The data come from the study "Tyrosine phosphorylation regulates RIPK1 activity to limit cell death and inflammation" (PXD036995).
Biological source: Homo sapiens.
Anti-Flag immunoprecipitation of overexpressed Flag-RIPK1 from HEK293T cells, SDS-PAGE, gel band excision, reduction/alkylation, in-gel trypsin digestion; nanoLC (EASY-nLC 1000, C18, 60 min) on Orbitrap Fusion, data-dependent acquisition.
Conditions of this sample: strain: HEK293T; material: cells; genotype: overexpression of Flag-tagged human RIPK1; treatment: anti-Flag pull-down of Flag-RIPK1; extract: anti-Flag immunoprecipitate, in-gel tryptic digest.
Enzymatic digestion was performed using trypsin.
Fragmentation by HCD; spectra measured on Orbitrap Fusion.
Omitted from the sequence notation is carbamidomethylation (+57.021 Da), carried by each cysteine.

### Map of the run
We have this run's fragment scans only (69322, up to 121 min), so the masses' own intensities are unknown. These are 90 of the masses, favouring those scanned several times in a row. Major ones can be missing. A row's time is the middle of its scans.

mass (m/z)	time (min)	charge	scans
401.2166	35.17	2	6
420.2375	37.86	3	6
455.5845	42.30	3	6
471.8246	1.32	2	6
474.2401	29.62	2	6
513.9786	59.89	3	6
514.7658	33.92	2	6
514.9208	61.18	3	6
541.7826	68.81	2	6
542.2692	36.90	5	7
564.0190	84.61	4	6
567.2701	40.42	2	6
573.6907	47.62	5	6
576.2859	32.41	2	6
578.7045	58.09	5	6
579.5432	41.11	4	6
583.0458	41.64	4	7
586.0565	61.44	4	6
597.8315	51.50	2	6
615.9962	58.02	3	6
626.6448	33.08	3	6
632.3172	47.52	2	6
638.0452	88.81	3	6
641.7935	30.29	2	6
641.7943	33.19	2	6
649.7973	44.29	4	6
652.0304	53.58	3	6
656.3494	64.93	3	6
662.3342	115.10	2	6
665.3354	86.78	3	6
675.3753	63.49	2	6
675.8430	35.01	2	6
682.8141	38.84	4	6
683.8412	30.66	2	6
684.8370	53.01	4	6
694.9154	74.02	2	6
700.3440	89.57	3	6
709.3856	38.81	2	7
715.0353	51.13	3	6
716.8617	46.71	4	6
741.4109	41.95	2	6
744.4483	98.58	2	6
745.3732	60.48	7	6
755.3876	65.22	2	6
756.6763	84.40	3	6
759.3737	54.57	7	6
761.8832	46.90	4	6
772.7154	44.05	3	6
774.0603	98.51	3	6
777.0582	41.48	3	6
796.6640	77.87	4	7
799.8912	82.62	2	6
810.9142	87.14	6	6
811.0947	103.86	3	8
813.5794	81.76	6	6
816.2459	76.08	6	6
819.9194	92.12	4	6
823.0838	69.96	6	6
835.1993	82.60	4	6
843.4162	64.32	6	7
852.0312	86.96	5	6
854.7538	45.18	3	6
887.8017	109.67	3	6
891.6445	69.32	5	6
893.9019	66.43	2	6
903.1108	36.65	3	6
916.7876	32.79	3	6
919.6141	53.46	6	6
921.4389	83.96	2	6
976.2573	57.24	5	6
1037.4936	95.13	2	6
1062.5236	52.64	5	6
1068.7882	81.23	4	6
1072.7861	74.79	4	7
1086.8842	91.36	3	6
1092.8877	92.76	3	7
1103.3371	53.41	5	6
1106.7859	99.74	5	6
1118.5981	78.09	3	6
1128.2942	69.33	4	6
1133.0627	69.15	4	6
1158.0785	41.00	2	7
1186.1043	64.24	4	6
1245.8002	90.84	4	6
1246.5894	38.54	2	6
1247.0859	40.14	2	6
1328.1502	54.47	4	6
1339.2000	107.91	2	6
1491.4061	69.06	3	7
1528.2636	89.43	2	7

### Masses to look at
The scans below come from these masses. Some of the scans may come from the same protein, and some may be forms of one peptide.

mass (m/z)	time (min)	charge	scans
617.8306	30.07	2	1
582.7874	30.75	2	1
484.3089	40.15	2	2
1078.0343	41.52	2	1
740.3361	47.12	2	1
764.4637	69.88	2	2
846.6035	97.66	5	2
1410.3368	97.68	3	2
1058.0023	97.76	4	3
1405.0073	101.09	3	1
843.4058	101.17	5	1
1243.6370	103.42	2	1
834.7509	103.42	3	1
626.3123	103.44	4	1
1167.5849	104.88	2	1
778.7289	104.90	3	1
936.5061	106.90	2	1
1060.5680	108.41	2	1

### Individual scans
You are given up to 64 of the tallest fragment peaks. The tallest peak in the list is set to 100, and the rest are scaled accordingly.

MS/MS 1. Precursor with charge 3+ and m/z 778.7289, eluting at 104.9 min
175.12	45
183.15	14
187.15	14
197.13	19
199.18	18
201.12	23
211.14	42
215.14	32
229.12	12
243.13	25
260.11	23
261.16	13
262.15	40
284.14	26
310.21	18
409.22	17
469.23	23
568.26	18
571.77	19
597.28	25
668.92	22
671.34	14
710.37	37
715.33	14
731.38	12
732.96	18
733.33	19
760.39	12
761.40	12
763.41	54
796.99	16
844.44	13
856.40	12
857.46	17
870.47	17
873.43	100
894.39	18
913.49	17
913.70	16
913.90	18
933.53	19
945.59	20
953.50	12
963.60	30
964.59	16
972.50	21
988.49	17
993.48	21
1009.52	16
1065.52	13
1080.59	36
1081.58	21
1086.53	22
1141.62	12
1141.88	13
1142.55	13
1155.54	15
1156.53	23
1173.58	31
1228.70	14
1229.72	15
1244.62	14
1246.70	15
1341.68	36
First choice: ELIDDFIFPASNVYLQYMR
Posterior probability: 99%
Fragment assignments: y1 +R at 175.12 | y4 +QYM at 597.28 | y5 +L at 710.37 | y6 +Y at 873.43 | y7 +V at 972.50 | y8 +N at 1086.53 | y9 +S at 1173.58 | y10 +A at 1244.62 | y11 +P at 1341.68 | y11^2 at 671.34 | b2 +EL at 243.13 | b6 at 733.33 | b8 +IF at 993.48 | y6-NH3 at 856.40 | y9-H2O at 1155.54 | y9-NH3 at 1156.53 | b5-H2O at 568.26 | b6-H2O at 715.33 | a2 at 215.14

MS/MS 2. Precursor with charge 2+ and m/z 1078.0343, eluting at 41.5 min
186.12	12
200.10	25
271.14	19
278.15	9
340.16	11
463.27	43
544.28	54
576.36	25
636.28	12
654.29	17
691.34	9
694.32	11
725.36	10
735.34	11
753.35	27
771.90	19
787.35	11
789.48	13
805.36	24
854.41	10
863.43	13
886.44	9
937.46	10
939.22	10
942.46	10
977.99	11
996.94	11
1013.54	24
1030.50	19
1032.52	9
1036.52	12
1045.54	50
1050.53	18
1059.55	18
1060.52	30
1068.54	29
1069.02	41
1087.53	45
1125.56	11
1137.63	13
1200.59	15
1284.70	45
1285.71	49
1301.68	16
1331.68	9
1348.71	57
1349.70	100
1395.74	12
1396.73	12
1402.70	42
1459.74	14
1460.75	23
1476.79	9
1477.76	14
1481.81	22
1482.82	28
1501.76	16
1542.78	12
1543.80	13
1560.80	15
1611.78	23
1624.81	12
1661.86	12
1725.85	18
First choice: ESVNSHVTTLGPQNFPANDK
Posterior probability: 90%
Fragment assignments: y5 at 544.28 | y6 +F at 691.34 | y9 +PQN at 1030.50 | y10 +G at 1087.53 | y11 +L at 1200.59 | y13 +TT at 1402.70 | y14 +V at 1501.76 | y16 +SH at 1725.85 | y16^2 at 863.43 | b6 at 654.29 | b7 +V at 753.35 | b8 +T at 854.41 | b10 +TL at 1068.54 | b11 +G at 1125.56 | b15 at 1611.78 | b6-H2O at 636.28 | b7-H2O at 735.34 | b9-H2O at 937.46 | b10-H2O at 1050.53 | a7 at 725.36 | precursor-H2O^2 at 1069.02 | int. PQN at 340.16

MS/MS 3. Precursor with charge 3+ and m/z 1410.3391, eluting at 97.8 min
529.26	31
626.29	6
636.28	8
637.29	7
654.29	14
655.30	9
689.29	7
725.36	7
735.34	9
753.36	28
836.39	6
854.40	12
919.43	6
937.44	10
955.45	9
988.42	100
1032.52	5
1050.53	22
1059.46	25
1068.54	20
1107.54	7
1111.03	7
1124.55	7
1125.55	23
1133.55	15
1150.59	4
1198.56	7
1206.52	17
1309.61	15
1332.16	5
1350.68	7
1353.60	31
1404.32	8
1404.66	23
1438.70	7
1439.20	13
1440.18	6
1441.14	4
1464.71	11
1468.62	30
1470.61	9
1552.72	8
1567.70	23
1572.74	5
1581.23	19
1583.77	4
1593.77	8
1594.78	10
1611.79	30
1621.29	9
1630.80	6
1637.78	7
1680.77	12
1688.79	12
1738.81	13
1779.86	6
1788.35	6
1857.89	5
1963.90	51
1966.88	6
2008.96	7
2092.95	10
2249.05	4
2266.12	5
Against scan 2, the neutral mass is about 2073.94 Da heavier. Recurring here: scan 2's b6, b7, b8, b10, b11 and b15.
First choice: ESVNSHVTTLGPQNFPANDKEPWLVDFFAPW[Oxidation]CPPCR
Posterior probability: 65%
Alternatives: ESVNSHVTTLGPQNFPANDKEPWLVDFFAP[Oxidation]WCPPCR [10%]
The peaks do not settle the modification site.
Fragment assignments for the first candidate: y4 at 529.26 | y5 +C at 689.29 | y7 +PW[Oxidation] at 988.42 | y8 +A at 1059.46 | y9 +F at 1206.52 | y10 +F at 1353.60 | y11 +D at 1468.62 | y12 +V at 1567.70 | y13 +L at 1680.77 | y15 +PW at 1963.90 | y16 +E at 2092.95 | y17^2 +K at 1111.03 | y21^2 at 1309.61 | y23^2 +NF at 1440.18 | y25^2 +PQ at 1552.72 | y26^2 +G at 1581.23 | y27^2 +L at 1637.78 | y29^2 +TT at 1738.81 | y30^2 +V at 1788.35 | b6 at 654.29 | b7 +V at 753.36 | b8 +T at 854.40 | b9 +T at 955.45 | b10 +L at 1068.54 | b11 +G at 1125.55 | b13 +PQ at 1350.68 | b14 +N at 1464.71 | b15 +F at 1611.79 | b17 +PA at 1779.86 | b19 +ND at 2008.96 | b21^2 +KE at 1133.55 | b26^2 at 1438.70 | b29^2 +FFA at 1621.29 | b6-H2O at 636.28 | b7-H2O at 735.34 | b8-H2O at 836.39 | b9-H2O at 937.44 | b10-H2O at 1050.53 | b11-H2O at 1107.54 | b15-H2O at 1593.77 | b15-NH3 at 1594.78 | b21-NH3 at 2249.05 | b21-H2O^2 at 1124.55 | a6 at 626.29 | a7 at 725.36 | precursor-H2O^3 at 1404.32 | precursor-NH3^3 at 1404.66 | b26^2 iso1 at 1439.20

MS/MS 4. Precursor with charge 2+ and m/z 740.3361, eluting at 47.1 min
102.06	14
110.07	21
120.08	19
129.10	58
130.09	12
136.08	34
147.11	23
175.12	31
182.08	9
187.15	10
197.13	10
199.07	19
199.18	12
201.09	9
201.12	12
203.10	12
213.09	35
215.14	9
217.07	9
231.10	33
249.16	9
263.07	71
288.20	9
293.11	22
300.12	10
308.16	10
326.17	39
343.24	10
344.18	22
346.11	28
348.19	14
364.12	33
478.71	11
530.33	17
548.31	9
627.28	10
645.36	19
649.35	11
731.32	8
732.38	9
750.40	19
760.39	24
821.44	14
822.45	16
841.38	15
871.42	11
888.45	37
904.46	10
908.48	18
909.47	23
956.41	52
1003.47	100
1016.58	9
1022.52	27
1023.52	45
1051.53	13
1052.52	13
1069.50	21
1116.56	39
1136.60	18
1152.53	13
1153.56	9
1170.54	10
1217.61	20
First choice: M[Oxidation]DTIDQDDELIR
Posterior probability: 99%
Fragment assignments: y1 +R at 175.12 | y2 +I at 288.20 | y4 +EL at 530.33 | y5 +D at 645.36 | y6 +D at 760.39 | y7 +Q at 888.45 | y8 +D at 1003.47 | y9 +I at 1116.56 | y10 +T at 1217.61 | b2 +M[Oxidation]D at 263.07 | b3 +T at 364.12 | y7-NH3 at 871.42 | b2-CH4SO at 199.07 | b3-CH4SO at 300.12 | b3-H2O at 346.11 | imm(E) at 102.06

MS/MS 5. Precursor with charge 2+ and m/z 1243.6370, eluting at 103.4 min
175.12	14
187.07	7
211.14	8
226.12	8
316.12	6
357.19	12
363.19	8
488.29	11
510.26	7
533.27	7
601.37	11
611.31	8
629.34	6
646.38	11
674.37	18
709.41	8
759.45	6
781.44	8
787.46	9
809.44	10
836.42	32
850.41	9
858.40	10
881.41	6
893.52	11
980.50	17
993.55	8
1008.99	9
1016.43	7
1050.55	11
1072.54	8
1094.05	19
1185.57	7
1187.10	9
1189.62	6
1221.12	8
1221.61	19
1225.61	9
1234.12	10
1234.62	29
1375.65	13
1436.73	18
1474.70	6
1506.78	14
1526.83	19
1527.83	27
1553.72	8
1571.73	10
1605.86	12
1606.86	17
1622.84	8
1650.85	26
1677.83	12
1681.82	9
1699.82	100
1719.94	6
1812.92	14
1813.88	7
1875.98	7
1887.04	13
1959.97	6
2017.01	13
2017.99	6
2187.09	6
First choice: IWGLGFLPQVSTDLTPQTFSEK with a sodium ion in place of a proton (+21.982 Da); the site is not settled
Posterior probability: 90%
Fragment assignments: y3 +SEK at 363.19 | y4 +F at 510.26 | y5 +T at 611.31 | y7 +PQ at 836.42 | y9 +LT at 1050.55 | y12 +STD[Cation:Na] at 1375.65 | y13 +V at 1474.70 | y15 +PQ at 1699.82 | y15^2 at 850.41 | y16 +L at 1812.92 | y17 +F at 1959.97 | y17^2 at 980.50 | y18 +G at 2017.01 | y18^2 at 1008.99 | y20 +GL at 2187.09 | y20^2 at 1094.05 | y21^2 +W at 1187.10 | b3 +IWG at 357.19 | b6 +LGF at 674.37 | b7 +L at 787.46 | b13 at 1436.73 | b15 +LT at 1650.85 | b17 +PQ at 1875.98 | y15-H2O at 1681.82 | a7 at 759.45 | precursor-H2O^2 at 1234.62 | int. LP at 211.14 | int. PQ at 226.12

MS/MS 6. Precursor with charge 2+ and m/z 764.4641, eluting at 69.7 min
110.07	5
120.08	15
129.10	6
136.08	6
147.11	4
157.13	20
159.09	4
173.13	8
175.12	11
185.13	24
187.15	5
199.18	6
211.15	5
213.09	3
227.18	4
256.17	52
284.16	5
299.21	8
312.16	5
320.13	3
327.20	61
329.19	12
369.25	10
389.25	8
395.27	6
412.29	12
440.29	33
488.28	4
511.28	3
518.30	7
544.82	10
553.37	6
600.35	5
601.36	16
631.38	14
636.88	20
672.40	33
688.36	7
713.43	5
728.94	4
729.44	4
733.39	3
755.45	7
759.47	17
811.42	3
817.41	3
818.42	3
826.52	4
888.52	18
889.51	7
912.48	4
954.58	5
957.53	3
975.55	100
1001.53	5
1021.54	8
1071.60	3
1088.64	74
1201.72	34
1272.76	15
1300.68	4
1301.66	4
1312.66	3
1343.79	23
First choice: AIAALISEKLETLR
Posterior probability: 99%
Fragment assignments: y1 +R at 175.12 | y3 +TL at 389.25 | y4 +E at 518.30 | y5 +L at 631.38 | y6 +K at 759.47 | y7 +E at 888.52 | y8 +S at 975.55 | y8^2 at 488.28 | y9 +I at 1088.64 | y9^2 at 544.82 | y10 +L at 1201.72 | y10^2 at 601.36 | y11 +A at 1272.76 | y11^2 at 636.88 | y12 +A at 1343.79 | y12^2 at 672.40 | y13^2 +I at 728.94 | b2 +AI at 185.13 | b3 +A at 256.17 | b4 +A at 327.20 | b5 +L at 440.29 | b6 +I at 553.37 | y8-H2O at 957.53 | y9-NH3 at 1071.60 | a2 at 157.13 | a4 at 299.21 | a5 at 412.29 | precursor-H2O^2 at 755.45 | int. IAAL at 369.25 | y13^2 iso1 at 729.44
Probably mixed in: LLGCEQLLTAVPGR, charge 2, m/z 763.93; its peaks: b2 at 227.18 | y3 at 329.19 | y6 at 600.35 | y8 at 826.52 | y9 at 954.58 | y12 at 1300.68

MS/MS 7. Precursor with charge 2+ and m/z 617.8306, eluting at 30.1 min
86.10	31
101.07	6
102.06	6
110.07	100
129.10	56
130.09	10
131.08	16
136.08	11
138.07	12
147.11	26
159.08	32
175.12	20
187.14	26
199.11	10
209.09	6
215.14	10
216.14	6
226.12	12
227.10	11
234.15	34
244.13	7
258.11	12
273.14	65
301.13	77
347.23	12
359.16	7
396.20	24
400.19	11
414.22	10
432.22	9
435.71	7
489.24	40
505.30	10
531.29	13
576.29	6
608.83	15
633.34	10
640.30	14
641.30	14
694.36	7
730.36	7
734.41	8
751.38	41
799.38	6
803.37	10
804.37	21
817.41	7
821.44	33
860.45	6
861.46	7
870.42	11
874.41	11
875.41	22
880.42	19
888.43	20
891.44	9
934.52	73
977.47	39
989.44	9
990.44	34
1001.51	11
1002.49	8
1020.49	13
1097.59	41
First choice: TPIRDSM[Oxidation]ALSK
Posterior probability: 85%
Fragment assignments: y1 +K at 147.11 | y2 +S at 234.15 | y3 +L at 347.23 | b2 +TP at 199.11 | b8 at 888.43 | b9 +L at 1001.51 | y1-H2O at 129.10 | y1-NH3 at 130.09 | y2-H2O at 216.14 | b7-H2O at 799.38 | b7-H2O^2 at 400.19 | b8-H2O at 870.42 | b8-H2O^2 at 435.71 | precursor-H2O^2 at 608.83 | imm(L/I) at 86.10

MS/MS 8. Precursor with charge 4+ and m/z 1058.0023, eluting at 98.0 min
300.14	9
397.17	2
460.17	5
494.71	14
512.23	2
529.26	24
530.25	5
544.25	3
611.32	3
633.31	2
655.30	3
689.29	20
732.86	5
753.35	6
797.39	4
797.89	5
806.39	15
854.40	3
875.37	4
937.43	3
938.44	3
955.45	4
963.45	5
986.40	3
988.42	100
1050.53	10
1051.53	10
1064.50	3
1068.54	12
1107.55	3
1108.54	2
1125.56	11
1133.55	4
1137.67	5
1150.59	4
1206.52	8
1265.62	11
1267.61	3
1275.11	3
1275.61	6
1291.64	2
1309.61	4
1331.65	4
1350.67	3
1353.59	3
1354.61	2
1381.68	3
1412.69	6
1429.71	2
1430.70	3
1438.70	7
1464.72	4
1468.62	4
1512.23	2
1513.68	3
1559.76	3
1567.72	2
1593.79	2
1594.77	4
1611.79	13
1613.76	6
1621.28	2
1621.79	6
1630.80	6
Compared with scan 2, the neutral mass is about 2073.93 Da heavier. The peaks in common include that scan's b7, b8, b10, b11 and b15.
First choice: ESVNSHVTTLGPQNFPANDKEPWLVDFFAP[Oxidation]WCPPCR
Posterior probability: 60%
Alternatives: ESVNSHVTTLGPQNFPANDKEPWLVDFFAPW[Oxidation]CPPCR [30%]
The peaks do not settle the modification site.
Fragment assignments for the first candidate: y4 at 529.26 | y5 +C at 689.29 | y6 +W at 875.37 | y7 +P[Oxidation] at 988.42 | y7^2 at 494.71 | y9 +FA at 1206.52 | y10 +F at 1353.59 | y11 +D at 1468.62 | y21^2 at 1309.61 | b7 at 753.35 | b8 +T at 854.40 | b9 +T at 955.45 | b10 +L at 1068.54 | b11 +G at 1125.56 | b13 +PQ at 1350.67 | b14 +N at 1464.72 | b14^2 at 732.86 | b15 +F at 1611.79 | b15^2 at 806.39 | b21^2 at 1133.55 | b23^2 +PW at 1275.11 | b24^2 +L at 1331.65 | b26^2 +VD at 1438.70 | b27^2 +F at 1512.23 | b29^2 +FA at 1621.28 | y4-NH3 at 512.23 | b9-H2O at 937.43 | b10-H2O at 1050.53 | b11-H2O at 1107.55 | b11-NH3 at 1108.54 | b15-H2O^2 at 797.39 | b15-NH3^2 at 797.89 | int. P[Oxidation]W at 300.14 | int. P[Oxidation]WC at 460.17 | int. PWLVD at 611.32 | int. PANDKE at 655.30 | b9-H2O iso1 at 938.44 | b10-H2O iso1 at 1051.53 | b23^2 iso1 at 1275.61 | b29^2 iso1 at 1621.79

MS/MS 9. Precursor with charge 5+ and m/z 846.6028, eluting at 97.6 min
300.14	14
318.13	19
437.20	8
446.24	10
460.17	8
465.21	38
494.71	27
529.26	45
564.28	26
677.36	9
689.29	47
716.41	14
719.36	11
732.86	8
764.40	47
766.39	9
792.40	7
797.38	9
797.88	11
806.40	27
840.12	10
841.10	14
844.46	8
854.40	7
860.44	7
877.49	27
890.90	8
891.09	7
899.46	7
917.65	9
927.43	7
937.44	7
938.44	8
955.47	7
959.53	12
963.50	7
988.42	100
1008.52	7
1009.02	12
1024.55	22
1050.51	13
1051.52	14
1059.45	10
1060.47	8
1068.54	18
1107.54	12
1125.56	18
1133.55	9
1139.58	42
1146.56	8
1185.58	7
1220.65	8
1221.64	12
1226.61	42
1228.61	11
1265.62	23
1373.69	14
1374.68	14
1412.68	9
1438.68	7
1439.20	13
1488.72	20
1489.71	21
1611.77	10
First choice: ESVNSHVTTLGPQNFPANDKEPWLVDFFAPW[Oxidation]CPPCR
Posterior probability: 35%
Alternatives: ESVNSHVTTLGPQNFPANDKEPWLVDFFAP[Oxidation]WCPPCR [5%]
The peaks do not settle the modification site.
Fragment assignments for the first candidate: y4 at 529.26 | y5 +C at 689.29 | y7 +PW[Oxidation] at 988.42 | y7^2 at 494.71 | y8 +A at 1059.45 | b8 at 854.40 | b10 +TL at 1068.54 | b11 +G at 1125.56 | b14^2 +PQN at 732.86 | b15 +F at 1611.77 | b15^2 at 806.40 | b21^2 at 1133.55 | b9-H2O at 937.44 | b9-NH3 at 938.44 | b10-H2O at 1050.51 | b11-H2O at 1107.54 | b15-H2O^2 at 797.38 | b15-NH3^2 at 797.88 | int. PW[Oxidation]C at 460.17 | b10-H2O iso1 at 1051.52

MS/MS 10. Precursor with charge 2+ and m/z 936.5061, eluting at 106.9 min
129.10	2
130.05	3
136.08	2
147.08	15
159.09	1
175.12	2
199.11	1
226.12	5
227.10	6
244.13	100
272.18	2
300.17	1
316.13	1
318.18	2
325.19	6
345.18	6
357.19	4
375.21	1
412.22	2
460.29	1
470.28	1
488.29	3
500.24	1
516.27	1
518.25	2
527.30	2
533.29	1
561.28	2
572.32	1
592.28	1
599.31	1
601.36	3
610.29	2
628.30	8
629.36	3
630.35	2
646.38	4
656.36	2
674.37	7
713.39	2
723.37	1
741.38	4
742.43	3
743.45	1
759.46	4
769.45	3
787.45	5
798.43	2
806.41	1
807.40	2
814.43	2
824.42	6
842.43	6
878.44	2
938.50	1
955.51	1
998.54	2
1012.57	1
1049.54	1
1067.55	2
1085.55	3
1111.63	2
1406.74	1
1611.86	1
Relative to scan 5, the neutral mass is about 614.26 Da lighter. Recurring here: that scan's b3, b6 and b7. Shifted by that mass: scan 5's y15 to 1085.55 (y10 here).
First choice: IWGLGFLPQVSTDLTPQ
Posterior probability: 99%
Fragment assignments: y1 +Q at 147.08 | y2 +P at 244.13 | y3 +T at 345.18 | y10 at 1085.55 | b2 +IW at 300.17 | b3 +G at 357.19 | b4 +L at 470.28 | b5 +G at 527.30 | b6 +F at 674.37 | b7 +L at 787.45 | b9 +PQ at 1012.57 | b10 +V at 1111.63 | y1-NH3 at 130.05 | y2-H2O at 226.12 | y2-NH3 at 227.10 | y8-H2O at 842.43 | y10-H2O at 1067.55 | b6-H2O at 656.36 | b7-H2O at 769.45 | b15-NH3 at 1611.86 | a2 at 272.18 | a6 at 646.38 | a7 at 759.46 | int. TP at 199.11 | int. LGF at 318.18 | int. PQV at 325.19 | int. GLGF at 375.21 | int. PQVS at 412.22 | int. PQVSTD at 628.30 | imm(W) at 159.09

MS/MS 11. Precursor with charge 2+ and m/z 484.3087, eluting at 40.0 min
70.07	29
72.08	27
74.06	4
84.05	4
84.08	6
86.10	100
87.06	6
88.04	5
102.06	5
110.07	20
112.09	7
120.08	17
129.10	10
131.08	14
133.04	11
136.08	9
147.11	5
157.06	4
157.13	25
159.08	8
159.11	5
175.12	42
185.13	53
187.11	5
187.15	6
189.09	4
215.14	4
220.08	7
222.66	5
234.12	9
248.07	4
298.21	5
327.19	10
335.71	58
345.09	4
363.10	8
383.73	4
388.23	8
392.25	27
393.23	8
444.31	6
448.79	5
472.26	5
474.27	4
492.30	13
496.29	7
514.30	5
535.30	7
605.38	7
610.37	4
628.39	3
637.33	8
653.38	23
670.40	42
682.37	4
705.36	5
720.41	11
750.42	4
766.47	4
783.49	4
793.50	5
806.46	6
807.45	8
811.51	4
First choice: ALLPELRR
Posterior probability: 95%
Fragment assignments: y1 +R at 175.12 | y3 +LR at 444.31 | y5 +PE at 670.40 | y5^2 at 335.71 | y6 +L at 783.49 | y6^2 at 392.25 | y7^2 +L at 448.79 | b2 +AL at 185.13 | b3 +L at 298.21 | b7 at 793.50 | y5-NH3 at 653.38 | y5-NH3^2 at 327.19 | y6-NH3 at 766.47 | y6-NH3^2 at 383.73 | a2 at 157.13 | int. PELR at 496.29 | imm(P) at 70.07 | imm(E-H2O) at 84.05 | imm(L/I) at 86.10 | imm(E) at 102.06 | imm(R-NH3) at 112.09

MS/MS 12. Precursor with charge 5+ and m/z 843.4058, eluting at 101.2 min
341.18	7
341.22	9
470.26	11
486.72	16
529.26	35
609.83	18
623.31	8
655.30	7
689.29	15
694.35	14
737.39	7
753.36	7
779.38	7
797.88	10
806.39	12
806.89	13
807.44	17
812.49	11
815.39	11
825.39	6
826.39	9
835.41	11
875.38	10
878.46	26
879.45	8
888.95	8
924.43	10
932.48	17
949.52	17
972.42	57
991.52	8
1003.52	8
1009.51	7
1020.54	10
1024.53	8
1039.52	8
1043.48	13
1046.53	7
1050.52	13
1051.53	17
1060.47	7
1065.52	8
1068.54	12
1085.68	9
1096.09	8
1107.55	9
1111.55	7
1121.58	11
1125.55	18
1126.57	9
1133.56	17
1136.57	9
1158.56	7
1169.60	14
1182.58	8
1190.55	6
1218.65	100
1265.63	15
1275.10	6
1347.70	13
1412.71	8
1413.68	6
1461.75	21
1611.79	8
Relative to scan 2, the neutral mass is about 2057.94 Da heavier. Shared peaks include scan 2's b7, b10, b11 and b15.
First choice: ESVNSHVTTLGPQNFPANDKEPWLVDFFAPWCPPCR
Posterior probability: 60%
Fragment assignments: y4 at 529.26 | y5 +C at 689.29 | y7 +PW at 972.42 | y7^2 at 486.72 | b7 at 753.36 | b10 +TTL at 1068.54 | b11 +G at 1125.55 | b15 at 1611.79 | b15^2 at 806.39 | b23^2 at 1275.10 | b10-H2O at 1050.52 | b10-NH3 at 1051.53 | b11-H2O at 1107.55 | b15-NH3^2 at 797.88 | int. PANDKE at 655.30 | b15^2 iso1 at 806.89

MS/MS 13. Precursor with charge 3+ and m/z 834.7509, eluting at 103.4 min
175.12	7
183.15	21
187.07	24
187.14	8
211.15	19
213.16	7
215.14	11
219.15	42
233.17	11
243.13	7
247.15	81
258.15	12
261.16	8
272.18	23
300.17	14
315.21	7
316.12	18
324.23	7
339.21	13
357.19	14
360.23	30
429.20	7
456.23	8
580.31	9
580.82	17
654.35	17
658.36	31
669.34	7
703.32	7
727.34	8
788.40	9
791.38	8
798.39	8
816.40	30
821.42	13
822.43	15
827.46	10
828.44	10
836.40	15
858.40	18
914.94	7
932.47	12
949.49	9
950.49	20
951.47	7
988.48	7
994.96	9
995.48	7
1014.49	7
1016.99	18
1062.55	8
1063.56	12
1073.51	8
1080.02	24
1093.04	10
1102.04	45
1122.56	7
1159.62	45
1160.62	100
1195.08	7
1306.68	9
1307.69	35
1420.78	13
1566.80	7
First choice: IWGLGFLPQVSTDLTPQTFSEK with a calcium ion in place of two protons (+37.947 Da) (unlocalised)
Posterior probability: 40%
Fragment assignments: y15^2 at 858.40 | y16^2 +L at 914.94 | y17^2 +F at 988.48 | y18^2 +G at 1016.99 | y19^2 +L at 1073.51 | y20^2 +G at 1102.04 | y21^2 +W at 1195.08 | b2 +IW at 300.17 | b3 +G at 357.19 | y2-H2O at 258.15 | y20-H2O^2 at 1093.04 | a2 at 272.18

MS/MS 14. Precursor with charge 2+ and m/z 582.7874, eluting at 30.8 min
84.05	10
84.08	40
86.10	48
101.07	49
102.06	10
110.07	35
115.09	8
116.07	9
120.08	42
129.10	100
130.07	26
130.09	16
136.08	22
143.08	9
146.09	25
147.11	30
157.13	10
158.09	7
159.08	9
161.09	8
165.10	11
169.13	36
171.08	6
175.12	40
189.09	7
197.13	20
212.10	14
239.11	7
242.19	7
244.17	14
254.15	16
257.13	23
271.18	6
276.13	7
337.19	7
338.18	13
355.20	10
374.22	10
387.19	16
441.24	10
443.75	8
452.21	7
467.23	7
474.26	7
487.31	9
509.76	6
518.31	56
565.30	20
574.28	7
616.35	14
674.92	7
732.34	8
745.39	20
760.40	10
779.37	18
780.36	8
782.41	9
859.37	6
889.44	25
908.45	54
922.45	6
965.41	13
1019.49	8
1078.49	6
First choice: no reliable match

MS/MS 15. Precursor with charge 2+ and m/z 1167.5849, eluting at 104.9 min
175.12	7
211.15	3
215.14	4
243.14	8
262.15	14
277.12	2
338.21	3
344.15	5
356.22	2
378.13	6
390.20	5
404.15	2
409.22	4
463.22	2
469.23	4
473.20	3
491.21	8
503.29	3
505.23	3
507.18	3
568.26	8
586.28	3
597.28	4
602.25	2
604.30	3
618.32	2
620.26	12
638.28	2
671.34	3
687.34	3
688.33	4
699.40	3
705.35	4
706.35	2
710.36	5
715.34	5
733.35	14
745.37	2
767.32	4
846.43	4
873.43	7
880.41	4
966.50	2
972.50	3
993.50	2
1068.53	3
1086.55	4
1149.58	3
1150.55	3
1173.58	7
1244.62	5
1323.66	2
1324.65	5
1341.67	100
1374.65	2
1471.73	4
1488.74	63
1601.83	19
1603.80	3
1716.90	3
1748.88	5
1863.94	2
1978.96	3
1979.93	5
Same neutral mass as scan 1, in a different charge state and at about the same time. Shared peaks include scan 1's y5, y6, y7, y8, y9, y10, y11 and y11^2.
First choice: ELIDDFIFPASNVYLQYMR
Posterior probability: 99%
Fragment assignments: y1 +R at 175.12 | y3 +YM at 469.23 | y4 +Q at 597.28 | y5 +L at 710.36 | y6 +Y at 873.43 | y7 +V at 972.50 | y8 +N at 1086.55 | y9 +S at 1173.58 | y10 +A at 1244.62 | y11 +P at 1341.67 | y11^2 at 671.34 | y12 +F at 1488.74 | y13 +I at 1601.83 | y14 +F at 1748.88 | y15 +D at 1863.94 | y16 +D at 1978.96 | b2 +EL at 243.14 | b3 +I at 356.22 | b5 +DD at 586.28 | b6 +F at 733.35 | b7 +I at 846.43 | b8 +F at 993.50 | y11-H2O at 1323.66 | y11-NH3 at 1324.65 | y12-NH3 at 1471.73 | b3-H2O at 338.21 | b5-H2O at 568.26 | b6-H2O at 715.34 | a2 at 215.14 | a6 at 705.35 | int. IDD at 344.15 | int. DDF at 378.13 | int. IDDF at 491.21

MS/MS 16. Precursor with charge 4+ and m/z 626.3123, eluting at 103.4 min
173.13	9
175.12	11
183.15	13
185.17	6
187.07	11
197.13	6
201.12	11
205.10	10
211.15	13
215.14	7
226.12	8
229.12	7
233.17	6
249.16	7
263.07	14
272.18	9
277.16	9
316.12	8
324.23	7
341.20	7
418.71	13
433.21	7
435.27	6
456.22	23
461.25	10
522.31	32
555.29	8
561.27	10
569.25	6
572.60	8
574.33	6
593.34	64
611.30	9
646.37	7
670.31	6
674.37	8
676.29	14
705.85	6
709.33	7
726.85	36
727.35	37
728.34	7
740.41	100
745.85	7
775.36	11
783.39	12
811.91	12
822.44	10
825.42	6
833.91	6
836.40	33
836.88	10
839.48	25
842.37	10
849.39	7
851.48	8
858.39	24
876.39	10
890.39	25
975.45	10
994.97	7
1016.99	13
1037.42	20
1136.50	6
First choice: IWGLGFLPQVSTDLTPQTFSEK plus a calcium ion in place of two protons (+37.947 Da), site not determined
Posterior probability: 40%
Fragment assignments: y5 at 611.30 | y7 +PQ at 836.40 | y7^2 at 418.71 | y13^2 at 745.85 | y15^2 +PQ at 858.39 | y18^2 +GFL at 1016.99 | b6 at 674.37 | y15-H2O^2 at 849.39 | a2 at 272.18 | a6 at 646.37

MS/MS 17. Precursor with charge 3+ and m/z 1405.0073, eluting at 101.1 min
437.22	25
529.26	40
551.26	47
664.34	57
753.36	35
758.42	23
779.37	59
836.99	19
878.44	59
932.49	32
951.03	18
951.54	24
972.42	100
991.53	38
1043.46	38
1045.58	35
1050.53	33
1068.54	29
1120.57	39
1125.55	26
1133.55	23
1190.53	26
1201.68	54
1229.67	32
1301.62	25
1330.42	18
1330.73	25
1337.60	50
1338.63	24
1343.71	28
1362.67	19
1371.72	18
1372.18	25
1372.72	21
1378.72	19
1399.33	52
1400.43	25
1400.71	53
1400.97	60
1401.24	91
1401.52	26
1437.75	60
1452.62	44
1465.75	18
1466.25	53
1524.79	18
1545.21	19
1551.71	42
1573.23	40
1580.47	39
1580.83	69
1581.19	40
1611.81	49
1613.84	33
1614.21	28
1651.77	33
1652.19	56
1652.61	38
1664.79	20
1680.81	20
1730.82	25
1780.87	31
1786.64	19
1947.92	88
Relative to scan 2, the neutral mass is about 2057.95 Da heavier. Recurring here: scan 2's b7, b10, b11 and b15.
First choice: ESVNSHVTTLGPQNFPANDKEPWLVDFFAPWCPPCR
Posterior probability: 90%
Fragment assignments: y4 at 529.26 | y7 +PWC at 972.42 | y8 +A at 1043.46 | y9 +F at 1190.53 | y10 +F at 1337.60 | y11 +D at 1452.62 | y12 +V at 1551.71 | y13 +L at 1664.79 | y15 +PW at 1947.92 | y21^2 at 1301.62 | y26^2 at 1573.23 | y29^2 +TTL at 1730.82 | b7 at 753.36 | b10 +TTL at 1068.54 | b11 +G at 1125.55 | b15 at 1611.81 | b21^2 at 1133.55 | b10-H2O at 1050.53 | b25-H2O^2 at 1372.18 | precursor-NH3^3 at 1399.33

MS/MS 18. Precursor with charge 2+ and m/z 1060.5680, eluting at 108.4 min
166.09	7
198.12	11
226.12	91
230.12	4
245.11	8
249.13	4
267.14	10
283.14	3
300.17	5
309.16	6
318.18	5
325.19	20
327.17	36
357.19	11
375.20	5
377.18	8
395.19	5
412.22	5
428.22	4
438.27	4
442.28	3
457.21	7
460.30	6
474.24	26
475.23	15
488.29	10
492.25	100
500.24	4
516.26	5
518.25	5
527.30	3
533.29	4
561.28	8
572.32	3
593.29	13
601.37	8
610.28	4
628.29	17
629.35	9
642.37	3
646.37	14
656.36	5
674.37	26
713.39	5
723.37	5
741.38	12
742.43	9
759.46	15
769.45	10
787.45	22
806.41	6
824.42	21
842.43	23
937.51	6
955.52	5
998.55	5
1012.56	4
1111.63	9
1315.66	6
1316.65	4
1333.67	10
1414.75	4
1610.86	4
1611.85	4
Against scan 10, this peptide measures about 248.12 Da heavier. The peaks in common include that scan's b2, b3, b5, b6, b7, b9 and b10. Moved by the same mass: scan 10's y1 to 395.19 (y3 here), y2 to 492.25 (y4 here), y3 to 593.29 (y5 here), y10 to 1333.67 (y12 here).
First choice: IWGLGFLPQVSTDLTPQTF
Posterior probability: 99%
Fragment assignments: y1 +F at 166.09 | y2 +T at 267.14 | y3 +Q at 395.19 | y4 +P at 492.25 | y5 +T at 593.29 | y12 at 1333.67 | b2 +IW at 300.17 | b3 +G at 357.19 | b5 +LG at 527.30 | b6 +F at 674.37 | b7 +L at 787.45 | b9 +PQ at 1012.56 | b10 +V at 1111.63 | b13 +STD at 1414.75 | y2-H2O at 249.13 | y3-H2O at 377.18 | y4-H2O at 474.24 | y4-NH3 at 475.23 | y12-H2O at 1315.66 | y12-NH3 at 1316.65 | b6-H2O at 656.36 | b7-H2O at 769.45 | b15-H2O at 1610.86 | b15-NH3 at 1611.85 | a6 at 646.37 | a7 at 759.46 | int. PQ-CO at 198.12 | int. PQ at 226.12 | int. QT at 230.12 | int. TPQ-H2O at 309.16 | int. LGF at 318.18 | int. PQV at 325.19 | int. TPQ at 327.17 | int. GLGF at 375.20 | int. PQVS at 412.22 | int. TPQT at 428.22 | int. LPQV at 438.27 | int. PQVSTD at 628.29

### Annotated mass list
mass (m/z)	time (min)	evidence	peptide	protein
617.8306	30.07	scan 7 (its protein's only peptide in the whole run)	TPIRDSM[Oxidation]ALSK	SDS (rests on one peptide)
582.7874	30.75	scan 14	unlabelled	-
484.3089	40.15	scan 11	ALLPELRR	DNAJC10
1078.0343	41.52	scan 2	ESVNSHVTTLGPQNFPANDK	DNAJC10
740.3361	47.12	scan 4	M[Oxidation]DTIDQDDELIR	USP9X
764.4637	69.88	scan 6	AIAALISEKLETLR	DNAJC10
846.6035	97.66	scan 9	ESVNSHVTTLGPQNFPANDKEPWLVDFFAPW[Oxidation]CPPCR (only a guess)	DNAJC10, if the peptide is right
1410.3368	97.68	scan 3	ESVNSHVTTLGPQNFPANDKEPWLVDFFAPW[Oxidation]CPPCR (uncertain)	DNAJC10, if the peptide is right
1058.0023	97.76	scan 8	ESVNSHVTTLGPQNFPANDKEPWLVDFFAP[Oxidation]WCPPCR (site uncertain)	DNAJC10
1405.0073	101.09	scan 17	ESVNSHVTTLGPQNFPANDKEPWLVDFFAPWCPPCR	DNAJC10
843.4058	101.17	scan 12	ESVNSHVTTLGPQNFPANDKEPWLVDFFAPWCPPCR (uncertain)	DNAJC10, if the peptide is right
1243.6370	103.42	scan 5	IWGLGFLPQVSTDLTPQTFSEK and a sodium ion in place of a proton (+21.982 Da), position not fixed by the fragments	DNAJC10
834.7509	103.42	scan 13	IWGLGFLPQVSTDLTPQTFSEK with a calcium ion in place of two protons (+37.947 Da); the site is not settled (only a guess)	DNAJC10, if the peptide is right
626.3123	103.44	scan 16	IWGLGFLPQVSTDLTPQTFSEK plus a calcium ion in place of two protons (+37.947 Da), site not determined (only a guess)	DNAJC10, if the peptide is right
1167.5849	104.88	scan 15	ELIDDFIFPASNVYLQYMR	USP9X
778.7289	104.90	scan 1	ELIDDFIFPASNVYLQYMR	USP9X
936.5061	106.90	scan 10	IWGLGFLPQVSTDLTPQ	DNAJC10
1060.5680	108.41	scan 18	IWGLGFLPQVSTDLTPQTF	DNAJC10

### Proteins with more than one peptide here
- Scans 1, 4 and 15: 2 peptides of Ubiquitin carboxyl-terminal hydrolase 9X (USP9X, Q93008). These scans cover residues 1461-1479 and 1956-1967 of its 2554 residues.
- Scans 2, 5, 6, 8, 10, 11, 17 and 18: 7 peptides of DnaJ homolog subfamily C member 10 (DNAJC10, Q8IXB1). These scans cover residues 449-492, 662-683 and 770-783 of its 793 residues. Scans 3, 9, 12, 13 and 16 may belong here too.